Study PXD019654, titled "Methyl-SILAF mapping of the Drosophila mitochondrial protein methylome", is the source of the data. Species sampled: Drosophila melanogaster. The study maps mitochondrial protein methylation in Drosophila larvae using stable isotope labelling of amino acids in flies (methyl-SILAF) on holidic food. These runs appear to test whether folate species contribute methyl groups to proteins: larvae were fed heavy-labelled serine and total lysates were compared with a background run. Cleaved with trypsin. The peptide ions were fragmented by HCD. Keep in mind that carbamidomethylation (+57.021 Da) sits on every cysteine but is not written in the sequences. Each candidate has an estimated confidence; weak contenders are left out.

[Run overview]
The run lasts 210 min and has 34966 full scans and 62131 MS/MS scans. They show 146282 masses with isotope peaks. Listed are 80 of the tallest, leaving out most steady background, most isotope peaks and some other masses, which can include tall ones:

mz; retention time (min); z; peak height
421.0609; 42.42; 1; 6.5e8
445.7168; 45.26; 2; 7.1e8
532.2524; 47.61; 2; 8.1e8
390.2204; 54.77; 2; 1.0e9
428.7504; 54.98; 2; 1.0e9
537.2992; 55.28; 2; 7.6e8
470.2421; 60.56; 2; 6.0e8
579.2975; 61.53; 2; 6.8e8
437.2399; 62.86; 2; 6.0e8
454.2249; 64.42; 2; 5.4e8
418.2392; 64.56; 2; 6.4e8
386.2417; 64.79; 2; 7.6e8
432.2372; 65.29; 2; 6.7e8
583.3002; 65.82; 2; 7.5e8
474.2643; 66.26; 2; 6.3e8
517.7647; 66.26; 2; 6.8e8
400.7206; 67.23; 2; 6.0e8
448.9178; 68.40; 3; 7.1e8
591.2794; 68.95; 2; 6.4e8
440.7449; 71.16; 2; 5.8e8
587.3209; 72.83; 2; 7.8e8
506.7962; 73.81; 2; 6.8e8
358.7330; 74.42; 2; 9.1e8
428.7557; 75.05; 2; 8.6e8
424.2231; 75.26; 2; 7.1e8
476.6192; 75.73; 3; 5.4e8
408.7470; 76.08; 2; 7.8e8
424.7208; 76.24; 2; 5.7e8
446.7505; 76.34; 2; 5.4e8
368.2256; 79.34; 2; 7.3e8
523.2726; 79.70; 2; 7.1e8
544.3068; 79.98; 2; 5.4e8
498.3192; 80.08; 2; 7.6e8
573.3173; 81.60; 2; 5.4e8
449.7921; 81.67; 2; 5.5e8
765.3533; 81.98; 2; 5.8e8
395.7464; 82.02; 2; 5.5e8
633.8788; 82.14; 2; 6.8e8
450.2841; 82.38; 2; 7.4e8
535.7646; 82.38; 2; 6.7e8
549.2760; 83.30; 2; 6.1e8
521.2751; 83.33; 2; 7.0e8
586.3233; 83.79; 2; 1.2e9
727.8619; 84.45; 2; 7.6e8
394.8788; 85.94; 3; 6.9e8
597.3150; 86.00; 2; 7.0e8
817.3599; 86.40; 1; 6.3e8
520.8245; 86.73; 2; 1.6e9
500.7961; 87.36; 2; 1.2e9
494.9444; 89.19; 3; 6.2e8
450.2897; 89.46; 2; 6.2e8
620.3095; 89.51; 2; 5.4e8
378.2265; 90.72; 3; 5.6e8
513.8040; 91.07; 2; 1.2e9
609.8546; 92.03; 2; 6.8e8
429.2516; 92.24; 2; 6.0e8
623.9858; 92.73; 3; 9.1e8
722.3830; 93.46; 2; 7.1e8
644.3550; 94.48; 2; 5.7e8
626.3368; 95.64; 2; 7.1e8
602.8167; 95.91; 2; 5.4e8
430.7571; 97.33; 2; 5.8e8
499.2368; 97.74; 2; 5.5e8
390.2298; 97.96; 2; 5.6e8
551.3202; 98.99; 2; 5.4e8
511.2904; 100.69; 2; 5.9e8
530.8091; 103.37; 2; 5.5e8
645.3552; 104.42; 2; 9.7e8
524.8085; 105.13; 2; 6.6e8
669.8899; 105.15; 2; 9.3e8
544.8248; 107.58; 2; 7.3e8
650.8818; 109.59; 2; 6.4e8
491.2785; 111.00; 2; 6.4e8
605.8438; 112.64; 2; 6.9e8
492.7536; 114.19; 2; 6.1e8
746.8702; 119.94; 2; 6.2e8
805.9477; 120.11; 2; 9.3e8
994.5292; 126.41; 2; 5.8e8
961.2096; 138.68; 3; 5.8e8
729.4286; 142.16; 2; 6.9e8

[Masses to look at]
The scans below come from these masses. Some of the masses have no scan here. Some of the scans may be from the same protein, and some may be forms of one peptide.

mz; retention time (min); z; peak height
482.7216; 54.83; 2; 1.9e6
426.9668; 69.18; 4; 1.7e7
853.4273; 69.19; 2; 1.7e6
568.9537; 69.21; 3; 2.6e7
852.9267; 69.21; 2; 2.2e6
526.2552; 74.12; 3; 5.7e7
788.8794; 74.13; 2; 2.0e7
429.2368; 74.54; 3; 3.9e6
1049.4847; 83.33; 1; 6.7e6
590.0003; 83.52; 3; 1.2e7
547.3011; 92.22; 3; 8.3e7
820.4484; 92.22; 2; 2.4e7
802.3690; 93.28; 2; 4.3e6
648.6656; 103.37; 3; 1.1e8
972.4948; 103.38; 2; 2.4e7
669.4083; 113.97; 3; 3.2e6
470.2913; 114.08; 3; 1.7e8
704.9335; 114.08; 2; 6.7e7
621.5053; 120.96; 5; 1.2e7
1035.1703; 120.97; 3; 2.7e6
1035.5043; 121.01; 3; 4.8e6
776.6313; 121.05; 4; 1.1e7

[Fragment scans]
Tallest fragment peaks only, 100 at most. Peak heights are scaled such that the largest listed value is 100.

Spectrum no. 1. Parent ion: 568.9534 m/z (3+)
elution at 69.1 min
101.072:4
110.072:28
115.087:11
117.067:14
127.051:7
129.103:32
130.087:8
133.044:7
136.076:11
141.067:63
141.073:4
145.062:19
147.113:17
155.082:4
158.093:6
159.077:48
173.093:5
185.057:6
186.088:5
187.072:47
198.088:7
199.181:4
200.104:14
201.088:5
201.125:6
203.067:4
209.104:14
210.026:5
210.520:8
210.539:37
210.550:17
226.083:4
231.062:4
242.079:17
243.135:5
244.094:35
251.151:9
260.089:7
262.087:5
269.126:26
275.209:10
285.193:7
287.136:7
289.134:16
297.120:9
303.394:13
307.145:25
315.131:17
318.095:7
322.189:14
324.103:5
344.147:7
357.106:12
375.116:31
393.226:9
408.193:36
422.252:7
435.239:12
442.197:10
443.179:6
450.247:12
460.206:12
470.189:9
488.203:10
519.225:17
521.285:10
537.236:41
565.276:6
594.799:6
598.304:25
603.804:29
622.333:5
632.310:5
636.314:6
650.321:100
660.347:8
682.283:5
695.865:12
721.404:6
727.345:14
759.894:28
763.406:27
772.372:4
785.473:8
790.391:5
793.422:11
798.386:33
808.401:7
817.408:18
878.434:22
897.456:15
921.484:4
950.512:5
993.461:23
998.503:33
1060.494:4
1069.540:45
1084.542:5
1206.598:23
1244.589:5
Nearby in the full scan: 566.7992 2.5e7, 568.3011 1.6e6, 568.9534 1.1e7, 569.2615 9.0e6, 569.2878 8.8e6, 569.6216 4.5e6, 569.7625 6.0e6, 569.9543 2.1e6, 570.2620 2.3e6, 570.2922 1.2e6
Leading candidate: ADGAAIHATVAEYCKK
Reliability: 0.99
Identified fragments:
  159.077 a2
  187.072 b2
  1069.540 y9
  244.094 b3
  798.386 y6
  998.503 y8
  129.103 y1-H2O
  603.804 y10++
  759.894 y14++
  110.072 imm(H)
  598.304 y4
  1206.598 y10
  817.408 y15++
  147.113 y1
  315.131 b4
  897.456 y7
  200.104 int. GAA
  322.189 int. AIH
  727.345 y5
  695.865 y12++
  435.239 y3
  136.076 imm(Y)
  275.209 y2
  297.120 b4-H2O
  393.226 int. AAIH
  660.347 y11++
  130.087 y1-NH3
  287.136 a4
  133.044 imm(C(cam))
  808.401 b9
  636.314 b7
  594.799 y10-H2O++
  790.391 b9-H2O
  226.083 b3-H2O

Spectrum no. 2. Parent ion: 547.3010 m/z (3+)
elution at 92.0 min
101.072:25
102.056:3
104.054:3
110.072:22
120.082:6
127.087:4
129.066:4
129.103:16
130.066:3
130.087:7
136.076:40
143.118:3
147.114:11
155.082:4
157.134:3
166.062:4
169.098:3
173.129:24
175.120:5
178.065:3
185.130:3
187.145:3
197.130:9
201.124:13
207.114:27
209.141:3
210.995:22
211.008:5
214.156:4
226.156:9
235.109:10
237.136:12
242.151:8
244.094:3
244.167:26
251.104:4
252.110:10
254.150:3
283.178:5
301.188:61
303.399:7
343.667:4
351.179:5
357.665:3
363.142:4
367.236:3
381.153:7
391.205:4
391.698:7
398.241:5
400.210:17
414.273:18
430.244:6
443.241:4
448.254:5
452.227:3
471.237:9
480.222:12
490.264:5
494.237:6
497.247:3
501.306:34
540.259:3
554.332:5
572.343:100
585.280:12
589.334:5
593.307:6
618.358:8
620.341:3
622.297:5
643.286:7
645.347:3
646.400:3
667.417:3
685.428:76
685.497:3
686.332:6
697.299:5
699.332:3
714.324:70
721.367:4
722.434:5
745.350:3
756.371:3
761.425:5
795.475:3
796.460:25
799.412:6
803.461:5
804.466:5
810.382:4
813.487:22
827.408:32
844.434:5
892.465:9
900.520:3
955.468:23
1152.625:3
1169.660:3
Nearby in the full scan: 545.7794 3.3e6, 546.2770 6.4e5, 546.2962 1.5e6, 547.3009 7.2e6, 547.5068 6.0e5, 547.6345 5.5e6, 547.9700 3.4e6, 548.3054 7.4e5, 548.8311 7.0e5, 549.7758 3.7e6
Leading candidate: AYVHNELQIASIGPK
Reliability: 0.99
Identified fragments:
  572.343 y6
  685.428 y7
  714.324 b6
  301.188 y3
  136.076 imm(Y)
  501.306 y5
  827.408 b7
  207.114 a2
  244.167 y2
  796.460 y8-NH3
  101.072 imm(Q)
  173.129 int. SI-CO
  955.468 b8
  813.487 y8
  110.072 imm(H)
  414.273 y4
  129.103 y1-H2O
  201.124 int. SI
  585.280 b5
  237.136 int. VH
  480.222 int. VHNE
  147.114 y1
  235.109 b2
  252.110 int. HN
  226.156 y2-H2O
  471.237 b4
  242.151 y5-H2O++
  381.153 int. HNE
  130.087 y1-NH3
  686.332 a6
  799.412 a7
  494.237 int. HNEL
  351.179 int. VHN
  554.332 y6-H2O
  398.241 y8-H2O++
  283.178 y3-H2O
  697.299 b6-NH3
  127.087 int. GP-CO
  363.142 int. HNE-H2O
  155.082 int. GP
  810.382 b7-NH3
  443.241 a4
  244.094 int. NE
  102.056 imm(E)
  795.475 y8-H2O
  209.141 int. VH-CO
  185.130 int. IA
  667.417 y7-H2O
  357.665 b6++
  1169.660 y11
  645.347 y12-NH3++
  1152.625 y11-NH3
  157.134 int. IA-CO

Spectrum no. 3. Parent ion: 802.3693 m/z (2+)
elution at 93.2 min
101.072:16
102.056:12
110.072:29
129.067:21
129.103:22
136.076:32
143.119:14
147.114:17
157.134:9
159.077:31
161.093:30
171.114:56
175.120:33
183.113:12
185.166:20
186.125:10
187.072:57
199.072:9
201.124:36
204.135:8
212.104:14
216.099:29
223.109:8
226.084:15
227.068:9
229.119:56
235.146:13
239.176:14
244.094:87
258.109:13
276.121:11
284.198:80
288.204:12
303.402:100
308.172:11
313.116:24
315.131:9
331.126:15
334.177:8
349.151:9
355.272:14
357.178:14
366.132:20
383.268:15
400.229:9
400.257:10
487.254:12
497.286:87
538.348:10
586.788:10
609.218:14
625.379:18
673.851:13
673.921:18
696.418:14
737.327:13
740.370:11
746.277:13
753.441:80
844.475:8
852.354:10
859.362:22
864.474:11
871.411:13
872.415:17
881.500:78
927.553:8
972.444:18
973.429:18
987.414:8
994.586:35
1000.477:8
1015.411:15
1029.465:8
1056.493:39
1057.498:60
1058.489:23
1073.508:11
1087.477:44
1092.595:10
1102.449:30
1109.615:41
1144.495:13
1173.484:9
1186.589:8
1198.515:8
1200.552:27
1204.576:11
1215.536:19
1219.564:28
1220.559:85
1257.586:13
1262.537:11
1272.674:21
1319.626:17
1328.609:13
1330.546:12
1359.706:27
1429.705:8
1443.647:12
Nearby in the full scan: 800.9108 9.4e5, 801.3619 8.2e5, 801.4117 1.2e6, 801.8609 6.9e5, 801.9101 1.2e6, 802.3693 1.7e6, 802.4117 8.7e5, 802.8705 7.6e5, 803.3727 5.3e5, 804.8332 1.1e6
Leading candidate: IDLSYDHENLGADAA
Reliability: 0.90
Identified fragments:
  229.119 b2
  1087.477 b9
  201.124 a2
  136.076 imm(Y)
  161.093 y2
  110.072 imm(H)
  1200.552 b10
  973.429 b8
  1328.609 b12
  1257.586 b11
  258.109 y3-H2O
  1443.647 b13
  102.056 imm(E)
  276.121 y3
  1262.537 y12

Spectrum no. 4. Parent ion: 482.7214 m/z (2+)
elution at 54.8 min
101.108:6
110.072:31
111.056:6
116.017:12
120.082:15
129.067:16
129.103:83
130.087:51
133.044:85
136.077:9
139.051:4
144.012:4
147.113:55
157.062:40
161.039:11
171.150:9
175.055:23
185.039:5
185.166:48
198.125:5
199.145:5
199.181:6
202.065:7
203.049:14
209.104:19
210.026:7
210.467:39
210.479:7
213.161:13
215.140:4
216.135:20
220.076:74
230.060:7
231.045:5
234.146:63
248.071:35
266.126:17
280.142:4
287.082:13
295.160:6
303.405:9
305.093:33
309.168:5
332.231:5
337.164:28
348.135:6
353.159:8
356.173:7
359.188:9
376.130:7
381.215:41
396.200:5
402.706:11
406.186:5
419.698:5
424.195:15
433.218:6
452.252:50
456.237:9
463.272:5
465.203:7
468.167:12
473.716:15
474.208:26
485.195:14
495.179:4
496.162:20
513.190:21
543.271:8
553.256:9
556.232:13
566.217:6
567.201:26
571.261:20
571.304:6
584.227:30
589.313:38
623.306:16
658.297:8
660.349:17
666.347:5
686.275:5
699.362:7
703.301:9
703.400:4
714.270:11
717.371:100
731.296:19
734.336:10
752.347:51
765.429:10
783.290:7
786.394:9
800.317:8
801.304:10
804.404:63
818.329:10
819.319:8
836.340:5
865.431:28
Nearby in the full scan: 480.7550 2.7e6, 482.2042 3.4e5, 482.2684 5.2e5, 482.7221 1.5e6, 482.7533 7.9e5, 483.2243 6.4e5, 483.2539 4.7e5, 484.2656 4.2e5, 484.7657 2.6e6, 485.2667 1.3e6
Leading candidate: CSGAHAFSK
Reliability: 0.99
Identified fragments:
  717.371 y7
  133.044 a1
  129.103 y1-H2O
  220.076 a2
  804.404 y8
  234.146 y2
  147.113 y1
  130.087 y1-NH3
  452.252 y4
  381.215 y3
  589.313 y5
  248.071 b2
  305.093 b3
  110.072 imm(H)
  584.227 b6
  337.164 int. GAHA
  474.208 precursor-NH3++
  513.190 b5
  216.135 y2-H2O
  209.104 int. AH
  731.296 b7
  660.349 y6
  266.126 int. GAH
  129.067 int. GA
  120.082 imm(F)
  473.716 precursor-H2O++
  485.195 a5
  556.232 a6
  287.082 b3-H2O
  402.706 y8++
  818.329 b8
  359.188 y7++
  703.301 a7
  786.394 y8-H2O
  353.159 int. SGAH
  800.317 b8-H2O
  376.130 b4
  230.060 b2-H2O
  699.362 y7-H2O
  356.173 int. HAF
  566.217 b6-H2O
  295.160 y5++
  101.108 imm(K)
  348.135 a4
  571.304 y5-H2O
  495.179 b5-H2O
  280.142 int. AHA

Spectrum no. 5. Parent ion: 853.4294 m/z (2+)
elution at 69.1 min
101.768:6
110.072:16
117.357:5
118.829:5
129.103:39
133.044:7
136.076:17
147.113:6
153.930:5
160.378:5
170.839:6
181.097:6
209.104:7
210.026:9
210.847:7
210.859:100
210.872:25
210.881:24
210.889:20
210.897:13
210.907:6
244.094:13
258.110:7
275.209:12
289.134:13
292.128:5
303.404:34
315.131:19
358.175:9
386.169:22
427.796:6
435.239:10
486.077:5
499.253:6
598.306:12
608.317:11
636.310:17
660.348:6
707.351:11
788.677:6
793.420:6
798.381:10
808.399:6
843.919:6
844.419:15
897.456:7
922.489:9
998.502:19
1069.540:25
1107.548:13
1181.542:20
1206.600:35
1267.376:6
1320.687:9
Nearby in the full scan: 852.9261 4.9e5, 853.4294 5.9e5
Leading candidate: ADGAAIHATVAEYCKK as its M+1 isotope
Reliability: 0.99
Identified fragments:
  129.103 y1-H2O
  1206.600 y10
  1069.540 y9
  386.169 b5
  998.502 y8
  315.131 b4
  136.076 imm(Y)
  636.310 b7
  110.072 imm(H)
  844.419 precursor-NH3++
  289.134 int. CK
  1107.548 b12
  244.094 b3
  275.209 y2
  598.306 y4
  608.317 a7
  707.351 b8
  435.239 y3
  798.381 y6
  358.175 a5
  897.456 y7
  209.104 int. HA
  133.044 imm(C(cam))
  147.113 y1
  808.399 b9
  499.253 b6
  660.348 y11++
  843.919 precursor-H2O++

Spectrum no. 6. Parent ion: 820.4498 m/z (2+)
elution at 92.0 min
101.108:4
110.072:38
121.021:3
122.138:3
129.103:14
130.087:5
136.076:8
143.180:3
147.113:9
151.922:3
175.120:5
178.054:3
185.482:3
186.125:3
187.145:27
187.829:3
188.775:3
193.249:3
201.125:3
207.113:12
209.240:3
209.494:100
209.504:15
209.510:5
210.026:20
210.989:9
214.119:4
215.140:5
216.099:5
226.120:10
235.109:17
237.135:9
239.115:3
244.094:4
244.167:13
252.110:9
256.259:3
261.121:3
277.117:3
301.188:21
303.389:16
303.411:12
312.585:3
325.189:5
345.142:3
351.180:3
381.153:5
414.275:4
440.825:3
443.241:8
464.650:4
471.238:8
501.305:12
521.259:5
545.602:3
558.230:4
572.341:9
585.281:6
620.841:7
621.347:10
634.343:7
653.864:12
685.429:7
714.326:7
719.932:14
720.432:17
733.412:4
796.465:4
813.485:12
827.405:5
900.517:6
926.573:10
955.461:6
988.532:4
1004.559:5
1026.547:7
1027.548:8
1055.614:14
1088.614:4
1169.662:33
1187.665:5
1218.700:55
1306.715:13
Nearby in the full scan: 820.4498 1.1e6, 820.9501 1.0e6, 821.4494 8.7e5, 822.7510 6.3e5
Same neutral mass as scan 2, at another charge and at about the same time. Shared peaks include that scan's y2, y3, y4, y5, y6, y7, y8 and y11.
Leading candidate: AYVHNELQIASIGPK
Reliability: 0.99
Identified fragments:
  110.072 imm(H)
  1169.662 y11
  301.188 y3
  235.109 b2
  129.103 y1-H2O
  1055.614 y10
  244.167 y2
  1306.715 y12
  813.485 y8
  653.864 y12++
  207.113 a2
  501.305 y5
  926.573 y9
  572.341 y6
  147.113 y1
  471.238 b4
  443.241 a4
  136.076 imm(Y)
  685.429 y7
  714.326 b6
  955.461 b8
  585.281 b5
  827.405 b7
  130.087 y1-NH3
  381.153 int. HNE
  414.275 y4
  101.108 imm(K)
  796.465 y8-NH3
  351.180 int. VHN

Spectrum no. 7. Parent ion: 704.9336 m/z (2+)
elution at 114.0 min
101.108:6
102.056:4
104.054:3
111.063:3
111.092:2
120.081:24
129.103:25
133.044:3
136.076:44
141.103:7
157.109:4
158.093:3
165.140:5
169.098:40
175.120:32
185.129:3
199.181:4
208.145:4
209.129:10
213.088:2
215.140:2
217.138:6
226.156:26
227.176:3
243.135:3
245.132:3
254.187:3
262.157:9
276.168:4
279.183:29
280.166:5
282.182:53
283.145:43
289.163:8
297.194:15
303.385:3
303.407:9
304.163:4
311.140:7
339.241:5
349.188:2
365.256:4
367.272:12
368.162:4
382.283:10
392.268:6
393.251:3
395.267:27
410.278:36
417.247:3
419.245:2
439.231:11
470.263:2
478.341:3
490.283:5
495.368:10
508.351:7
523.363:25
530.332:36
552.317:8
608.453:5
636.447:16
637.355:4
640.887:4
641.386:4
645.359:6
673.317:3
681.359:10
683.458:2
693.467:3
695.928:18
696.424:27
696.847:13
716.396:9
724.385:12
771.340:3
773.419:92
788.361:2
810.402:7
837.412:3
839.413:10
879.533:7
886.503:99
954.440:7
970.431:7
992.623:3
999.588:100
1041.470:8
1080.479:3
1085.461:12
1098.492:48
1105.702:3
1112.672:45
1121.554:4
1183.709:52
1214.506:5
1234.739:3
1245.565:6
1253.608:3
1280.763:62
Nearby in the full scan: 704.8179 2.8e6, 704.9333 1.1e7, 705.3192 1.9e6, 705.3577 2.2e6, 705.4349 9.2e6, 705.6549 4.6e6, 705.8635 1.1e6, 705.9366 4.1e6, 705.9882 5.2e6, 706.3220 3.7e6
Leading candidate: KPAIIIGADLLER
Reliability: 0.99
Identified fragments:
  999.588 y9
  886.503 y8
  773.419 y7
  1280.763 y12
  282.182 int. PAI
  1183.709 y11
  1112.672 y10
  169.098 int. PA
  410.278 b4
  530.332 y4
  175.120 y1
  279.183 b3-H2O
  696.424 precursor-NH3++
  395.267 int. PAII
  226.156 b2
  523.363 b5
  695.928 precursor-H2O++
  636.447 b6
  297.194 b3
  209.129 b2-NH3
  382.283 a4
  495.368 a5
  716.396 y6
  879.533 b9
  141.103 int. PA-CO
  508.351 int. PAIII
  645.359 y5
  101.108 a1
  392.268 b4-H2O
  280.166 b3-NH3
  608.453 a6
  208.145 b2-H2O
  102.056 imm(E)
  157.109 y1-H2O
  641.386 y12++ 13C
  199.181 int. II-CO
  640.887 y12++
  304.163 y2
  158.093 y1-NH3
  393.251 b4-NH3
  243.135 int. LE
  417.247 y3
  992.623 b10
  693.467 b7
  227.176 int. II
  1234.739 b12
  1105.702 b11
  185.129 int. AI
  215.140 int. LE-CO

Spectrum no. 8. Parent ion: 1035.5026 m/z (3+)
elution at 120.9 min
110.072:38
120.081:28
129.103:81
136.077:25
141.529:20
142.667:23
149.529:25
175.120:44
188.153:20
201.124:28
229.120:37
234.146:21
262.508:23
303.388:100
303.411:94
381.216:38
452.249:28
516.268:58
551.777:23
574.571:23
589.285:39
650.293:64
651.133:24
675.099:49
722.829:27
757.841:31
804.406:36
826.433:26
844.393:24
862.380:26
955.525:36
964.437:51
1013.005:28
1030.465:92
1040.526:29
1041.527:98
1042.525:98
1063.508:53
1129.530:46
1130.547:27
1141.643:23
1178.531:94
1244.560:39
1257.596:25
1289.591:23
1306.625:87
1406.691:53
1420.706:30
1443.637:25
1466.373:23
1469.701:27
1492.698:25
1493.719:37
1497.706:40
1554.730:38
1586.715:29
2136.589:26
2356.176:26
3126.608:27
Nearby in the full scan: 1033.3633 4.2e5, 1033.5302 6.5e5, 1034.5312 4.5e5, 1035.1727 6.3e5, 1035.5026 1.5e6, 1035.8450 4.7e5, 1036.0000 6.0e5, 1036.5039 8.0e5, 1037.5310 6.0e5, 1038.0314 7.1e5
Leading candidate: IDLSYDHENLGADAALVKDVCSGAHAFSK as its M+1 isotope
Reliability: 0.90
Identified fragments:
  1178.531 y11
  1306.625 y12
  129.103 y1-H2O
  1063.508 y10
  964.437 y9
  110.072 imm(H)
  381.216 y3
  229.120 b2
  804.406 y8
  757.841 b14++
  452.249 y4
  201.124 a2
  120.081 imm(F)
  1130.547 y22++
  1443.637 b13
  136.077 imm(Y)
  1257.596 b11
  844.393 b7
  1289.591 y12-NH3
  234.146 y2

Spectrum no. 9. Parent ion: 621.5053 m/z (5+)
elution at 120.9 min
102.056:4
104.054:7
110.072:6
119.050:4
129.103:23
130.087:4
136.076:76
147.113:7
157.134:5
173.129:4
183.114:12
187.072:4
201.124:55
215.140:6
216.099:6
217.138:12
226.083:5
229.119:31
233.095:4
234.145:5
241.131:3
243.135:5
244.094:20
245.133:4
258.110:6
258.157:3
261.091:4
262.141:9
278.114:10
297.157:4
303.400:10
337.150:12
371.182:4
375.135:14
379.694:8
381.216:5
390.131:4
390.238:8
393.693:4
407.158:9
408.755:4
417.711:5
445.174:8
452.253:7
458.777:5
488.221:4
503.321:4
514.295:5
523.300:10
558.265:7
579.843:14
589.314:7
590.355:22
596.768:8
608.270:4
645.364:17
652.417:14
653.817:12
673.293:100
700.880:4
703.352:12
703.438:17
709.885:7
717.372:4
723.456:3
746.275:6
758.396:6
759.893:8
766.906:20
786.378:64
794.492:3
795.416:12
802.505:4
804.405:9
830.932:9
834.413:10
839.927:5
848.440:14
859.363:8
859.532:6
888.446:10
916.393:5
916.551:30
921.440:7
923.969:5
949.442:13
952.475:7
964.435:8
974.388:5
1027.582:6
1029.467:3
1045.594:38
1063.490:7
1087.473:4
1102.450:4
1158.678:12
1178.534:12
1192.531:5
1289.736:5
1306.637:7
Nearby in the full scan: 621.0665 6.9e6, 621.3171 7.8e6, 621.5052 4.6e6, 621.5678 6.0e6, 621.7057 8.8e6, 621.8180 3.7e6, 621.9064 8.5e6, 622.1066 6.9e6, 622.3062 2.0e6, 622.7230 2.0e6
Against scan 4, this peptide measures about 2139.06 Da heavier. Shared peaks include scan 4's y1, y2, y3, y4, y5, y7 and y8.
Leading candidate: IDLSYDHENLGADAALVKDVCSGAHAFSK
Reliability: 0.99
Identified fragments:
  136.076 imm(Y)
  201.124 a2
  229.119 b2
  129.103 y1-H2O
  244.094 int. GAD
  375.135 int. DVC
  1178.534 y11
  703.352 y13++
  795.416 y15++
  653.817 y12++
  888.446 y17++
  804.405 y8
  830.932 y16++
  759.893 y14++
  964.435 y9
  147.113 y1
  452.253 y4
  921.440 y26+++
  1306.637 y12
  952.475 y19++
  589.314 y5
  110.072 imm(H)
  258.110 int. ADA
  216.099 int. SGA
  381.216 y3
  234.145 y2
  923.969 y18++
  102.056 imm(E)
  717.372 y7
  1087.473 b9
  130.087 y1-NH3
Likely co-fragmented peptide: TREGNDLYNEMIEGGVISLKDK/4 at m/z 621.07, with b2 258.157, y2 262.141, y3 390.238, y4 503.321, b5 558.265, y5 590.355, b6 673.293, y6 703.438, b7 786.378, y7 802.505, y8 859.532, y9 916.551, b8 949.442, y10 1045.594, b9 1063.490, y11 1158.678, b10 1192.531

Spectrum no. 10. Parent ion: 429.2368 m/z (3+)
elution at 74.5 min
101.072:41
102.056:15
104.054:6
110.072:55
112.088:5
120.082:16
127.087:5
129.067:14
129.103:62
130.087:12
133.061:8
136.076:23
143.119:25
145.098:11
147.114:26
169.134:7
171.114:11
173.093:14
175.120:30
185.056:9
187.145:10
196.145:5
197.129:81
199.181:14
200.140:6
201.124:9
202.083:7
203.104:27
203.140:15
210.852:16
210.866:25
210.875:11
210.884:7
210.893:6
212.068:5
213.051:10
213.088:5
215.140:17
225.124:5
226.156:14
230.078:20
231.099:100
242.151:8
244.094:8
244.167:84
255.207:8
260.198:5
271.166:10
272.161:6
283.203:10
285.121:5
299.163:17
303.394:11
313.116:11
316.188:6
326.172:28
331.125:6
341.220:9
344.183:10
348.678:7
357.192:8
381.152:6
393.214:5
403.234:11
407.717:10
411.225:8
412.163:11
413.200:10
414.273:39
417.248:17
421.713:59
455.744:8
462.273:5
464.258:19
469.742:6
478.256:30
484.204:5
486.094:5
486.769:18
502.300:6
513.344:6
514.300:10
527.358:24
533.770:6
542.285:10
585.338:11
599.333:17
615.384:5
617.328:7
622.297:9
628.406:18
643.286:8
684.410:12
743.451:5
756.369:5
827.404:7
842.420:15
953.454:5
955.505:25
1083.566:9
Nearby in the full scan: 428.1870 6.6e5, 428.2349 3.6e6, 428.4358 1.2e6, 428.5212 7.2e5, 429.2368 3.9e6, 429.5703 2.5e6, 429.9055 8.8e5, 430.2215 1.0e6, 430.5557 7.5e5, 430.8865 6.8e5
Leading candidate: KAYVHNELQIA
Reliability: 0.99
Identified fragments:
  421.713 b7++
  110.072 imm(H)
  101.072 imm(Q)
  478.256 b8++
  955.505 b8
  136.076 imm(Y)
  599.333 b5
  203.140 y2
  842.420 b7
  102.056 imm(E)
  413.200 b7-NH3++
  542.285 b9++
  1083.566 b9
  357.192 b6++
  348.678 b6-NH3++
  469.742 b8-NH3++
  200.140 b2
  533.770 b9-NH3++
  462.273 b4

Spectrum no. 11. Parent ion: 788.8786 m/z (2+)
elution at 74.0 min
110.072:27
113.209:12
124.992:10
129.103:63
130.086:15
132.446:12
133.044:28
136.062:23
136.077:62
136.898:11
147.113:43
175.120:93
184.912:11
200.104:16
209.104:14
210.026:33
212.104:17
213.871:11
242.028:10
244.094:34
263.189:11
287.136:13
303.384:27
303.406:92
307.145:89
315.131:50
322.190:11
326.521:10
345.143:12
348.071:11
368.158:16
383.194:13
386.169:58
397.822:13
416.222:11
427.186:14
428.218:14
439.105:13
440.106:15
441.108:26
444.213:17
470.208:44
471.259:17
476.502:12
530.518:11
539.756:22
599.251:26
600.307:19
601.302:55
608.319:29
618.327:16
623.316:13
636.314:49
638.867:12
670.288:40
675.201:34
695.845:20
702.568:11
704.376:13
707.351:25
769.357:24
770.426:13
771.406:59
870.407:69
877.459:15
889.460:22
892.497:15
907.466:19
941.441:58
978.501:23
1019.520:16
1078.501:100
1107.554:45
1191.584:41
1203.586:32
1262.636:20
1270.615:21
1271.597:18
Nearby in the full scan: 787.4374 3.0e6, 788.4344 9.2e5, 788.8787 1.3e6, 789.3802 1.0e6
Compared with scan 1, the neutral mass is about 128.10 Da lighter. The peaks in common include that scan's b3, b4, b7 and y1. Moved by the same mass: scan 1's y3 to 307.145 (y2 here), y4 to 470.208 (y3 here), y5 to 599.251 (y4 here), y6 to 670.288 (y5 here), y7 to 769.357 (y6 here).
Leading candidate: ADGAAIHATVAEYCK
Reliability: 0.99
Identified fragments:
  1078.501 y9
  307.145 y2
  870.407 y7
  129.103 y1-H2O
  136.077 imm(Y)
  386.169 b5
  941.441 y8
  315.131 b4
  636.314 b7
  1107.554 b12
  470.208 y3
  147.113 y1
  1191.584 y10
  670.288 y5
  244.094 b3
  608.319 a7
  133.044 imm(C(cam))
  110.072 imm(H)
  599.251 y4
  707.351 b8
  769.357 y6
  978.501 b11
  539.756 y9++
  889.460 b10-H2O
  1270.615 b13
  695.845 y13++
  1262.636 y11
  907.466 b10
  368.158 b5-H2O
  200.104 int. GAA
  130.086 y1-NH3
  209.104 int. HA
  287.136 a4
  322.190 int. AIH

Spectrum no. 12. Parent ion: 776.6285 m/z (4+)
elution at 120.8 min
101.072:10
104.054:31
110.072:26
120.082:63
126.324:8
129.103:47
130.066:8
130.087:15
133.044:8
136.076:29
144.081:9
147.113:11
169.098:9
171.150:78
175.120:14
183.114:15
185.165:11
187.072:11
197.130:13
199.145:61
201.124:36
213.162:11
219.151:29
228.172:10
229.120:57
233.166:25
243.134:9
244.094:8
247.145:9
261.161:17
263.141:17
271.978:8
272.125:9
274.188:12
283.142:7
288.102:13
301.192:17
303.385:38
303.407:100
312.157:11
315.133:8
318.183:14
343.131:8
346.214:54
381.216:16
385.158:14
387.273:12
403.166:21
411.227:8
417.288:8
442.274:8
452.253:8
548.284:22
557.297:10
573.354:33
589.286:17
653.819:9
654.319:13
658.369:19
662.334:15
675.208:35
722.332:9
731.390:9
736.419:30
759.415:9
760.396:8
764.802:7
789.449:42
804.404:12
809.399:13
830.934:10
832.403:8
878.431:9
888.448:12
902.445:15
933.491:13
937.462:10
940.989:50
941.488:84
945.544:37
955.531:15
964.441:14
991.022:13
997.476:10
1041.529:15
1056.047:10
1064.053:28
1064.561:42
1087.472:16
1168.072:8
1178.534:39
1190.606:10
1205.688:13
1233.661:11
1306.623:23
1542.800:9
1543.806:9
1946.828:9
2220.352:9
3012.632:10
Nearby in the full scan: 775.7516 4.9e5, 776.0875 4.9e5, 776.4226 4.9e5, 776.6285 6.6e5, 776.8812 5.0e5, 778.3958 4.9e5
Same neutral mass as scan 9, in a different charge state and at about the same time. Recurring here: that scan's y4, y8, y9, y11, y12, y12++, y16++ and y17++.
Leading candidate: IDLSYDHENLGADAALVKDVCSGAHAFSK
Reliability: 0.90
Identified fragments:
  120.082 imm(F)
  229.120 b2
  129.103 y1-H2O
  1178.534 y11
  201.124 a2
  136.076 imm(Y)
  110.072 imm(H)
  1306.623 y12
  1087.472 b9
  381.216 y3
  130.087 y1-NH3
  964.441 y9
  654.319 y12++ 13C
  804.404 y8
  888.448 y17++
  147.113 y1
  997.476 y28+++
  830.934 y16++
  722.332 b13++
  653.819 y12++
  133.044 imm(C(cam))
  452.253 y4
  411.227 b4-H2O
  315.133 int. GADA
  244.094 int. GAD

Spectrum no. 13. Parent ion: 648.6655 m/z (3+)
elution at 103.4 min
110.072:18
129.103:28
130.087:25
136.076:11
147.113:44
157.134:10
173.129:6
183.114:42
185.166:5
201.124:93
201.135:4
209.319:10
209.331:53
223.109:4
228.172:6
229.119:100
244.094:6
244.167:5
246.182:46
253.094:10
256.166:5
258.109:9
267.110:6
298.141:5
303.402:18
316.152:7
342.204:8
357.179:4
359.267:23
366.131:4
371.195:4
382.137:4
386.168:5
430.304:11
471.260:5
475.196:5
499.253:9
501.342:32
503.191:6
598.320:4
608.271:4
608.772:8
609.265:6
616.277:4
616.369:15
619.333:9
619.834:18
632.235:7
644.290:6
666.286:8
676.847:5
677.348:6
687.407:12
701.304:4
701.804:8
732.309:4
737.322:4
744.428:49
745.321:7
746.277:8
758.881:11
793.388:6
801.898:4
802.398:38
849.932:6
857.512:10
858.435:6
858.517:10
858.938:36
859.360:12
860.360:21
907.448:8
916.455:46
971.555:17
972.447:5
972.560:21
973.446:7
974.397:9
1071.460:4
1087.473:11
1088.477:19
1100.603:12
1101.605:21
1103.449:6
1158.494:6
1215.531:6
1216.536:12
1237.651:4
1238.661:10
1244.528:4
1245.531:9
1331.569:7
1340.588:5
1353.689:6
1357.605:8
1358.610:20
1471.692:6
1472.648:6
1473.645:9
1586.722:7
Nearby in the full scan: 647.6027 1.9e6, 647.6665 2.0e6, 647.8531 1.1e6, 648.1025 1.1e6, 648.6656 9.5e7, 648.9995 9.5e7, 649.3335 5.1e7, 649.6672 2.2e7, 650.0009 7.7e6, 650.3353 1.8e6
Relative to scan 3, this peptide measures about 340.25 Da heavier. Recurring here: that scan's b2 and b9. Moved by the same mass: scan 3's y2 to 501.342 (y5 here), y3 to 616.369 (y6 here).
Leading candidate: IDLSYDHENLGADAALVK
Reliability: 0.99
Identified fragments:
  229.119 b2
  201.124 a2
  744.428 y8
  246.182 y2
  147.113 y1
  501.342 y5
  129.103 y1-H2O
  130.087 y1-NH3
  359.267 y3
  110.072 imm(H)
  971.555 y10
  616.369 y6
  1100.603 y11
  687.407 y7
  1087.473 b9
  430.304 y4
  136.076 imm(Y)
  858.517 y9 13C
  857.512 y9
  253.094 int. DH
  619.333 y12++
  258.109 int. ADA
  342.204 b3
  316.152 int. DLS
  793.388 y15-NH3++
  267.110 int. HE
  228.172 y2-H2O
  858.435 y16++
  503.191 int. SYDH
  244.094 int. EN
  677.348 y13++ 13C
  256.166 int. AAL
  298.141 int. DLS-H2O
  676.847 y13++
  371.195 int. DAAL
  1237.651 y12
  801.898 y15++
  357.179 int. ENL
  366.131 int. SYD
  382.137 int. DHE

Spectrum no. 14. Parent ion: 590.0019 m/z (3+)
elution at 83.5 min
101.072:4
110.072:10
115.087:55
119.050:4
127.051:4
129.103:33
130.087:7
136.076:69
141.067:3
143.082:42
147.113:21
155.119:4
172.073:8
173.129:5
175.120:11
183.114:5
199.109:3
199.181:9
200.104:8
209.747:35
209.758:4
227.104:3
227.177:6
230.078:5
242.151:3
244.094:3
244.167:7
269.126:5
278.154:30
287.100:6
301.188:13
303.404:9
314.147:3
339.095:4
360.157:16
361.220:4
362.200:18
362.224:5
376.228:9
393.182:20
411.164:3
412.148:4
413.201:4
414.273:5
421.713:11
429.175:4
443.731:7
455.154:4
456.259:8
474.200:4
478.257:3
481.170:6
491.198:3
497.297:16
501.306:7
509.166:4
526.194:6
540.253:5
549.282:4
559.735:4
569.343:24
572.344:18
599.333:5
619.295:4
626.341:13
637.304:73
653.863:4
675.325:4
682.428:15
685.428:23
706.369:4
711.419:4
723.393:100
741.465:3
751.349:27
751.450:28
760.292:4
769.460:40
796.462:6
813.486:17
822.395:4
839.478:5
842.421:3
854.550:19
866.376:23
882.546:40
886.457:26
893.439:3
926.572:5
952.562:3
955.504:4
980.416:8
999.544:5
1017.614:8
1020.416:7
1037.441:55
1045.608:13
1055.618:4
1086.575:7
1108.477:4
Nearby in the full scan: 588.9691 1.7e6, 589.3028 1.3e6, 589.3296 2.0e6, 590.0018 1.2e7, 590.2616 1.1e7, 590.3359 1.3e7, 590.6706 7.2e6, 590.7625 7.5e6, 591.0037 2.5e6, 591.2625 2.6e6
Compared with scan 6, this peptide measures about 128.10 Da heavier. The peaks in common include that scan's y4, y5, y6, y7, y8, y9, y10 and y12++. Shifted by that mass: that scan's b4 to 599.333 (b5 here), b6 to 842.421 (b7 here), b7 to 955.504 (b8 here).
Leading candidate: KAYVHNELQIASIGPK
Reliability: 0.99
Identified fragments:
  136.076 imm(Y)
  129.103 y1-H2O
  685.428 y7
  147.113 y1
  572.344 y6
  813.486 y8
  301.188 y3
  421.713 b7++
  110.072 imm(H)
  501.306 y5
  244.167 y2
  130.087 y1-NH3
  796.462 y8-NH3
  599.333 b5
  414.273 y4
  926.572 y9
  183.114 b2-NH3
  1055.618 y10
  101.072 imm(Q)
  413.201 b7-NH3++
  955.504 b8
  653.863 y12++
  478.257 b8++
  242.151 y5-H2O++
  842.421 b7
Likely co-fragmented peptide: AAGNDNPFDMK/2 at m/z 590.26, with b2 143.082, b3 200.104, y2 278.154, b4 314.147, y3 393.182, b5 429.175, y4 540.253, y5 637.304, y6 751.349, y7 866.376, y8 980.416, y9 1037.441, y10 1108.477

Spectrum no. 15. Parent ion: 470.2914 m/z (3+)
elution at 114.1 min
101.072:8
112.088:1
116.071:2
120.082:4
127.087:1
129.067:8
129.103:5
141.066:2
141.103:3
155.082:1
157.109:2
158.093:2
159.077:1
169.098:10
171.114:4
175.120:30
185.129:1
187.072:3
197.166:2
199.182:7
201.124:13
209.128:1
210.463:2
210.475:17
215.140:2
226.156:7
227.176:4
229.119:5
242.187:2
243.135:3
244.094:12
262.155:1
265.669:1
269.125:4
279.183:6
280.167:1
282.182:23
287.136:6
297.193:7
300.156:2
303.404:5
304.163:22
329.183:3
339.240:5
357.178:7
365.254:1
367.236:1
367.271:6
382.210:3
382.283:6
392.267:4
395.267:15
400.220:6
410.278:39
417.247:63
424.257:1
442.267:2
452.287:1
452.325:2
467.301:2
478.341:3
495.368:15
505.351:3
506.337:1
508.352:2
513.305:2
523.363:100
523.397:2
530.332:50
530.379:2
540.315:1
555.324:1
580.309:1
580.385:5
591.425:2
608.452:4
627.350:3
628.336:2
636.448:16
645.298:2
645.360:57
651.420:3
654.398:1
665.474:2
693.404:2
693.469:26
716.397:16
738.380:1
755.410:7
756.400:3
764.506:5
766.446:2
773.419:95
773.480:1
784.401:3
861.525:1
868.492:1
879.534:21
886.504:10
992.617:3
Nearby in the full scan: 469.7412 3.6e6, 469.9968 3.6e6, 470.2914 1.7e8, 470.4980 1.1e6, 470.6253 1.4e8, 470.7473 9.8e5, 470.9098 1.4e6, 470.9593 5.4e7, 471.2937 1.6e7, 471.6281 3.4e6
Same neutral mass as scan 7, in a different charge state and at about the same time. Shared peaks include scan 7's y1, y2, y3, y4, y5, y6, y7 and y8.
Leading candidate: KPAIIIGADLLER
Reliability: 0.99
Identified fragments:
  523.363 b5
  773.419 y7
  417.247 y3
  645.360 y5
  530.332 y4
  410.278 b4
  175.120 y1
  693.469 b7
  282.182 int. PAI
  304.163 y2
  879.534 b9
  716.397 y6
  636.448 b6
  395.267 int. PAII
  495.368 a5
  201.124 int. DL-CO
  244.094 int. GAD
  169.098 int. PA
  886.504 y8
  129.067 int. GA
  101.072 int. GA-CO
  199.182 int. II-CO
  297.193 b3
  357.178 int. IGAD
  226.156 b2
  755.410 y7-H2O
  382.283 a4
  400.220 y3-NH3
  287.136 y2-NH3
  279.183 b3-H2O
  764.506 b8
  229.119 int. DL
  608.452 a6
  227.176 int. II
  171.114 int. IG
  392.267 b4-H2O
  505.351 b5-H2O
  627.350 y5-H2O
  187.072 int. AD
  243.135 int. LE
  141.103 int. PA-CO
  992.617 b10
  158.093 y1-NH3
  215.140 int. LE-CO
  508.352 int. PAIII
  665.474 a7
  157.109 y1-H2O
  300.156 int. ADL
  628.336 y5-NH3
  513.305 y4-NH3
  209.128 y3++
  185.129 int. AI
  868.492 y8-H2O
  506.337 b5-NH3
  861.525 b9-H2O
  159.077 int. AD-CO
  265.669 y4++
  112.088 imm(R-NH3)
  280.167 b3-NH3

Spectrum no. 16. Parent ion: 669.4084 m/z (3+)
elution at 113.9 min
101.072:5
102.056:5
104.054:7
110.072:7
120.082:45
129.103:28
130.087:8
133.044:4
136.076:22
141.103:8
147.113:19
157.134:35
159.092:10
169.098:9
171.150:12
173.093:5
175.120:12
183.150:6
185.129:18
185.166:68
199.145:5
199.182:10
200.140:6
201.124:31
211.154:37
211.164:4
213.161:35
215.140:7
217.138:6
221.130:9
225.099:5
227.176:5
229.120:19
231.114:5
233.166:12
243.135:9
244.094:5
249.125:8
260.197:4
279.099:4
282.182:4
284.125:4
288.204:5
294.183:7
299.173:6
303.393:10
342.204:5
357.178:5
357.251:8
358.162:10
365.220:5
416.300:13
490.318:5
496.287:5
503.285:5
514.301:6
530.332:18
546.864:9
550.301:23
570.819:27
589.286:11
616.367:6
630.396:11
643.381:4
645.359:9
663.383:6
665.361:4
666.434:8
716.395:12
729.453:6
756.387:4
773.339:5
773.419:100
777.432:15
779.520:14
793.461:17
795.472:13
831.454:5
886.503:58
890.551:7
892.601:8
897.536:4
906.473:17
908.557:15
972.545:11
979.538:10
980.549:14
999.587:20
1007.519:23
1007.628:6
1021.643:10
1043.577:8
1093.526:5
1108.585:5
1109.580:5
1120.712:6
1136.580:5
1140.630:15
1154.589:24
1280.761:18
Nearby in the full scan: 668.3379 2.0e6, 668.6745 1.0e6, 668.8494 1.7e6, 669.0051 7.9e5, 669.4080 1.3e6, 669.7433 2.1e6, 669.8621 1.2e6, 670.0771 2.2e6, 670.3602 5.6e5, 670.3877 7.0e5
Compared with scan 7, the neutral mass is about 597.35 Da heavier. Recurring here: scan 7's y1, y4, y5, y6, y7, y8, y9 and y12. Moved by the same mass: that scan's b4 to 1007.628 (b10 here), b5 to 1120.712 (b11 here).
Leading candidate: VLEGAKKPAIIIGADLLER
Reliability: 0.99
Identified fragments:
  773.419 y7
  185.166 a2
  886.503 y8
  213.161 b2
  999.587 y9
  1280.761 y12
  530.332 y4
  716.395 y6
  175.120 y1
  645.359 y5
  1007.628 b10
  1120.712 b11
  102.056 imm(E)
  342.204 b3
  357.178 int. IGAD
  244.094 int. GAD
  897.536 y17++
  282.182 int. PAI
  756.387 y7-NH3

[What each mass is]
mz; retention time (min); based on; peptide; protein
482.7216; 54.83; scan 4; CSGAHAFSK; ND-75
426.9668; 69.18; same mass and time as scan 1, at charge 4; ADGAAIHATVAEYCKK; ND-75
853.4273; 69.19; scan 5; ADGAAIHATVAEYCKK as its M+1 isotope; ND-75
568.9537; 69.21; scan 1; ADGAAIHATVAEYCKK; ND-75
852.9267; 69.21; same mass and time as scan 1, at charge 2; ADGAAIHATVAEYCKK; ND-75
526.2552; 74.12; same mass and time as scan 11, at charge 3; ADGAAIHATVAEYCK; ND-75
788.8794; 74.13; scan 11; ADGAAIHATVAEYCK; ND-75
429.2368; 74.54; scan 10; KAYVHNELQIA; ND-75
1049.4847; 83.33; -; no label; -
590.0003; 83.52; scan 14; KAYVHNELQIASIGPK; ND-75
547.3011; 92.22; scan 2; AYVHNELQIASIGPK; ND-75
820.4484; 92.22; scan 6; AYVHNELQIASIGPK; ND-75
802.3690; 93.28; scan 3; IDLSYDHENLGADAA; ND-75
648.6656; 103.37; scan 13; IDLSYDHENLGADAALVK; ND-75
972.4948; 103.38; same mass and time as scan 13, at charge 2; IDLSYDHENLGADAALVK; ND-75
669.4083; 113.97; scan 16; VLEGAKKPAIIIGADLLER; ND-75
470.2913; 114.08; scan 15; KPAIIIGADLLER; ND-75
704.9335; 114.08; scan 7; KPAIIIGADLLER; ND-75
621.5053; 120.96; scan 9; IDLSYDHENLGADAALVKDVCSGAHAFSK; ND-75
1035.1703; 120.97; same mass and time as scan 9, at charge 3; IDLSYDHENLGADAALVKDVCSGAHAFSK; ND-75
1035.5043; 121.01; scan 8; IDLSYDHENLGADAALVKDVCSGAHAFSK as its M+1 isotope; ND-75
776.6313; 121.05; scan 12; IDLSYDHENLGADAALVKDVCSGAHAFSK; ND-75

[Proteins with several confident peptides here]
- Scans 1, 2, 3, 4, 5, 6, 7, 8, 9, 10, 11, 12, 13, 14, 15 and 16: 11 peptides of NADH-ubiquinone oxidoreductase 75 kDa subunit, mitochondrial (ND-75, Q94511). These scans cover residues 431-510 of its 731 residues.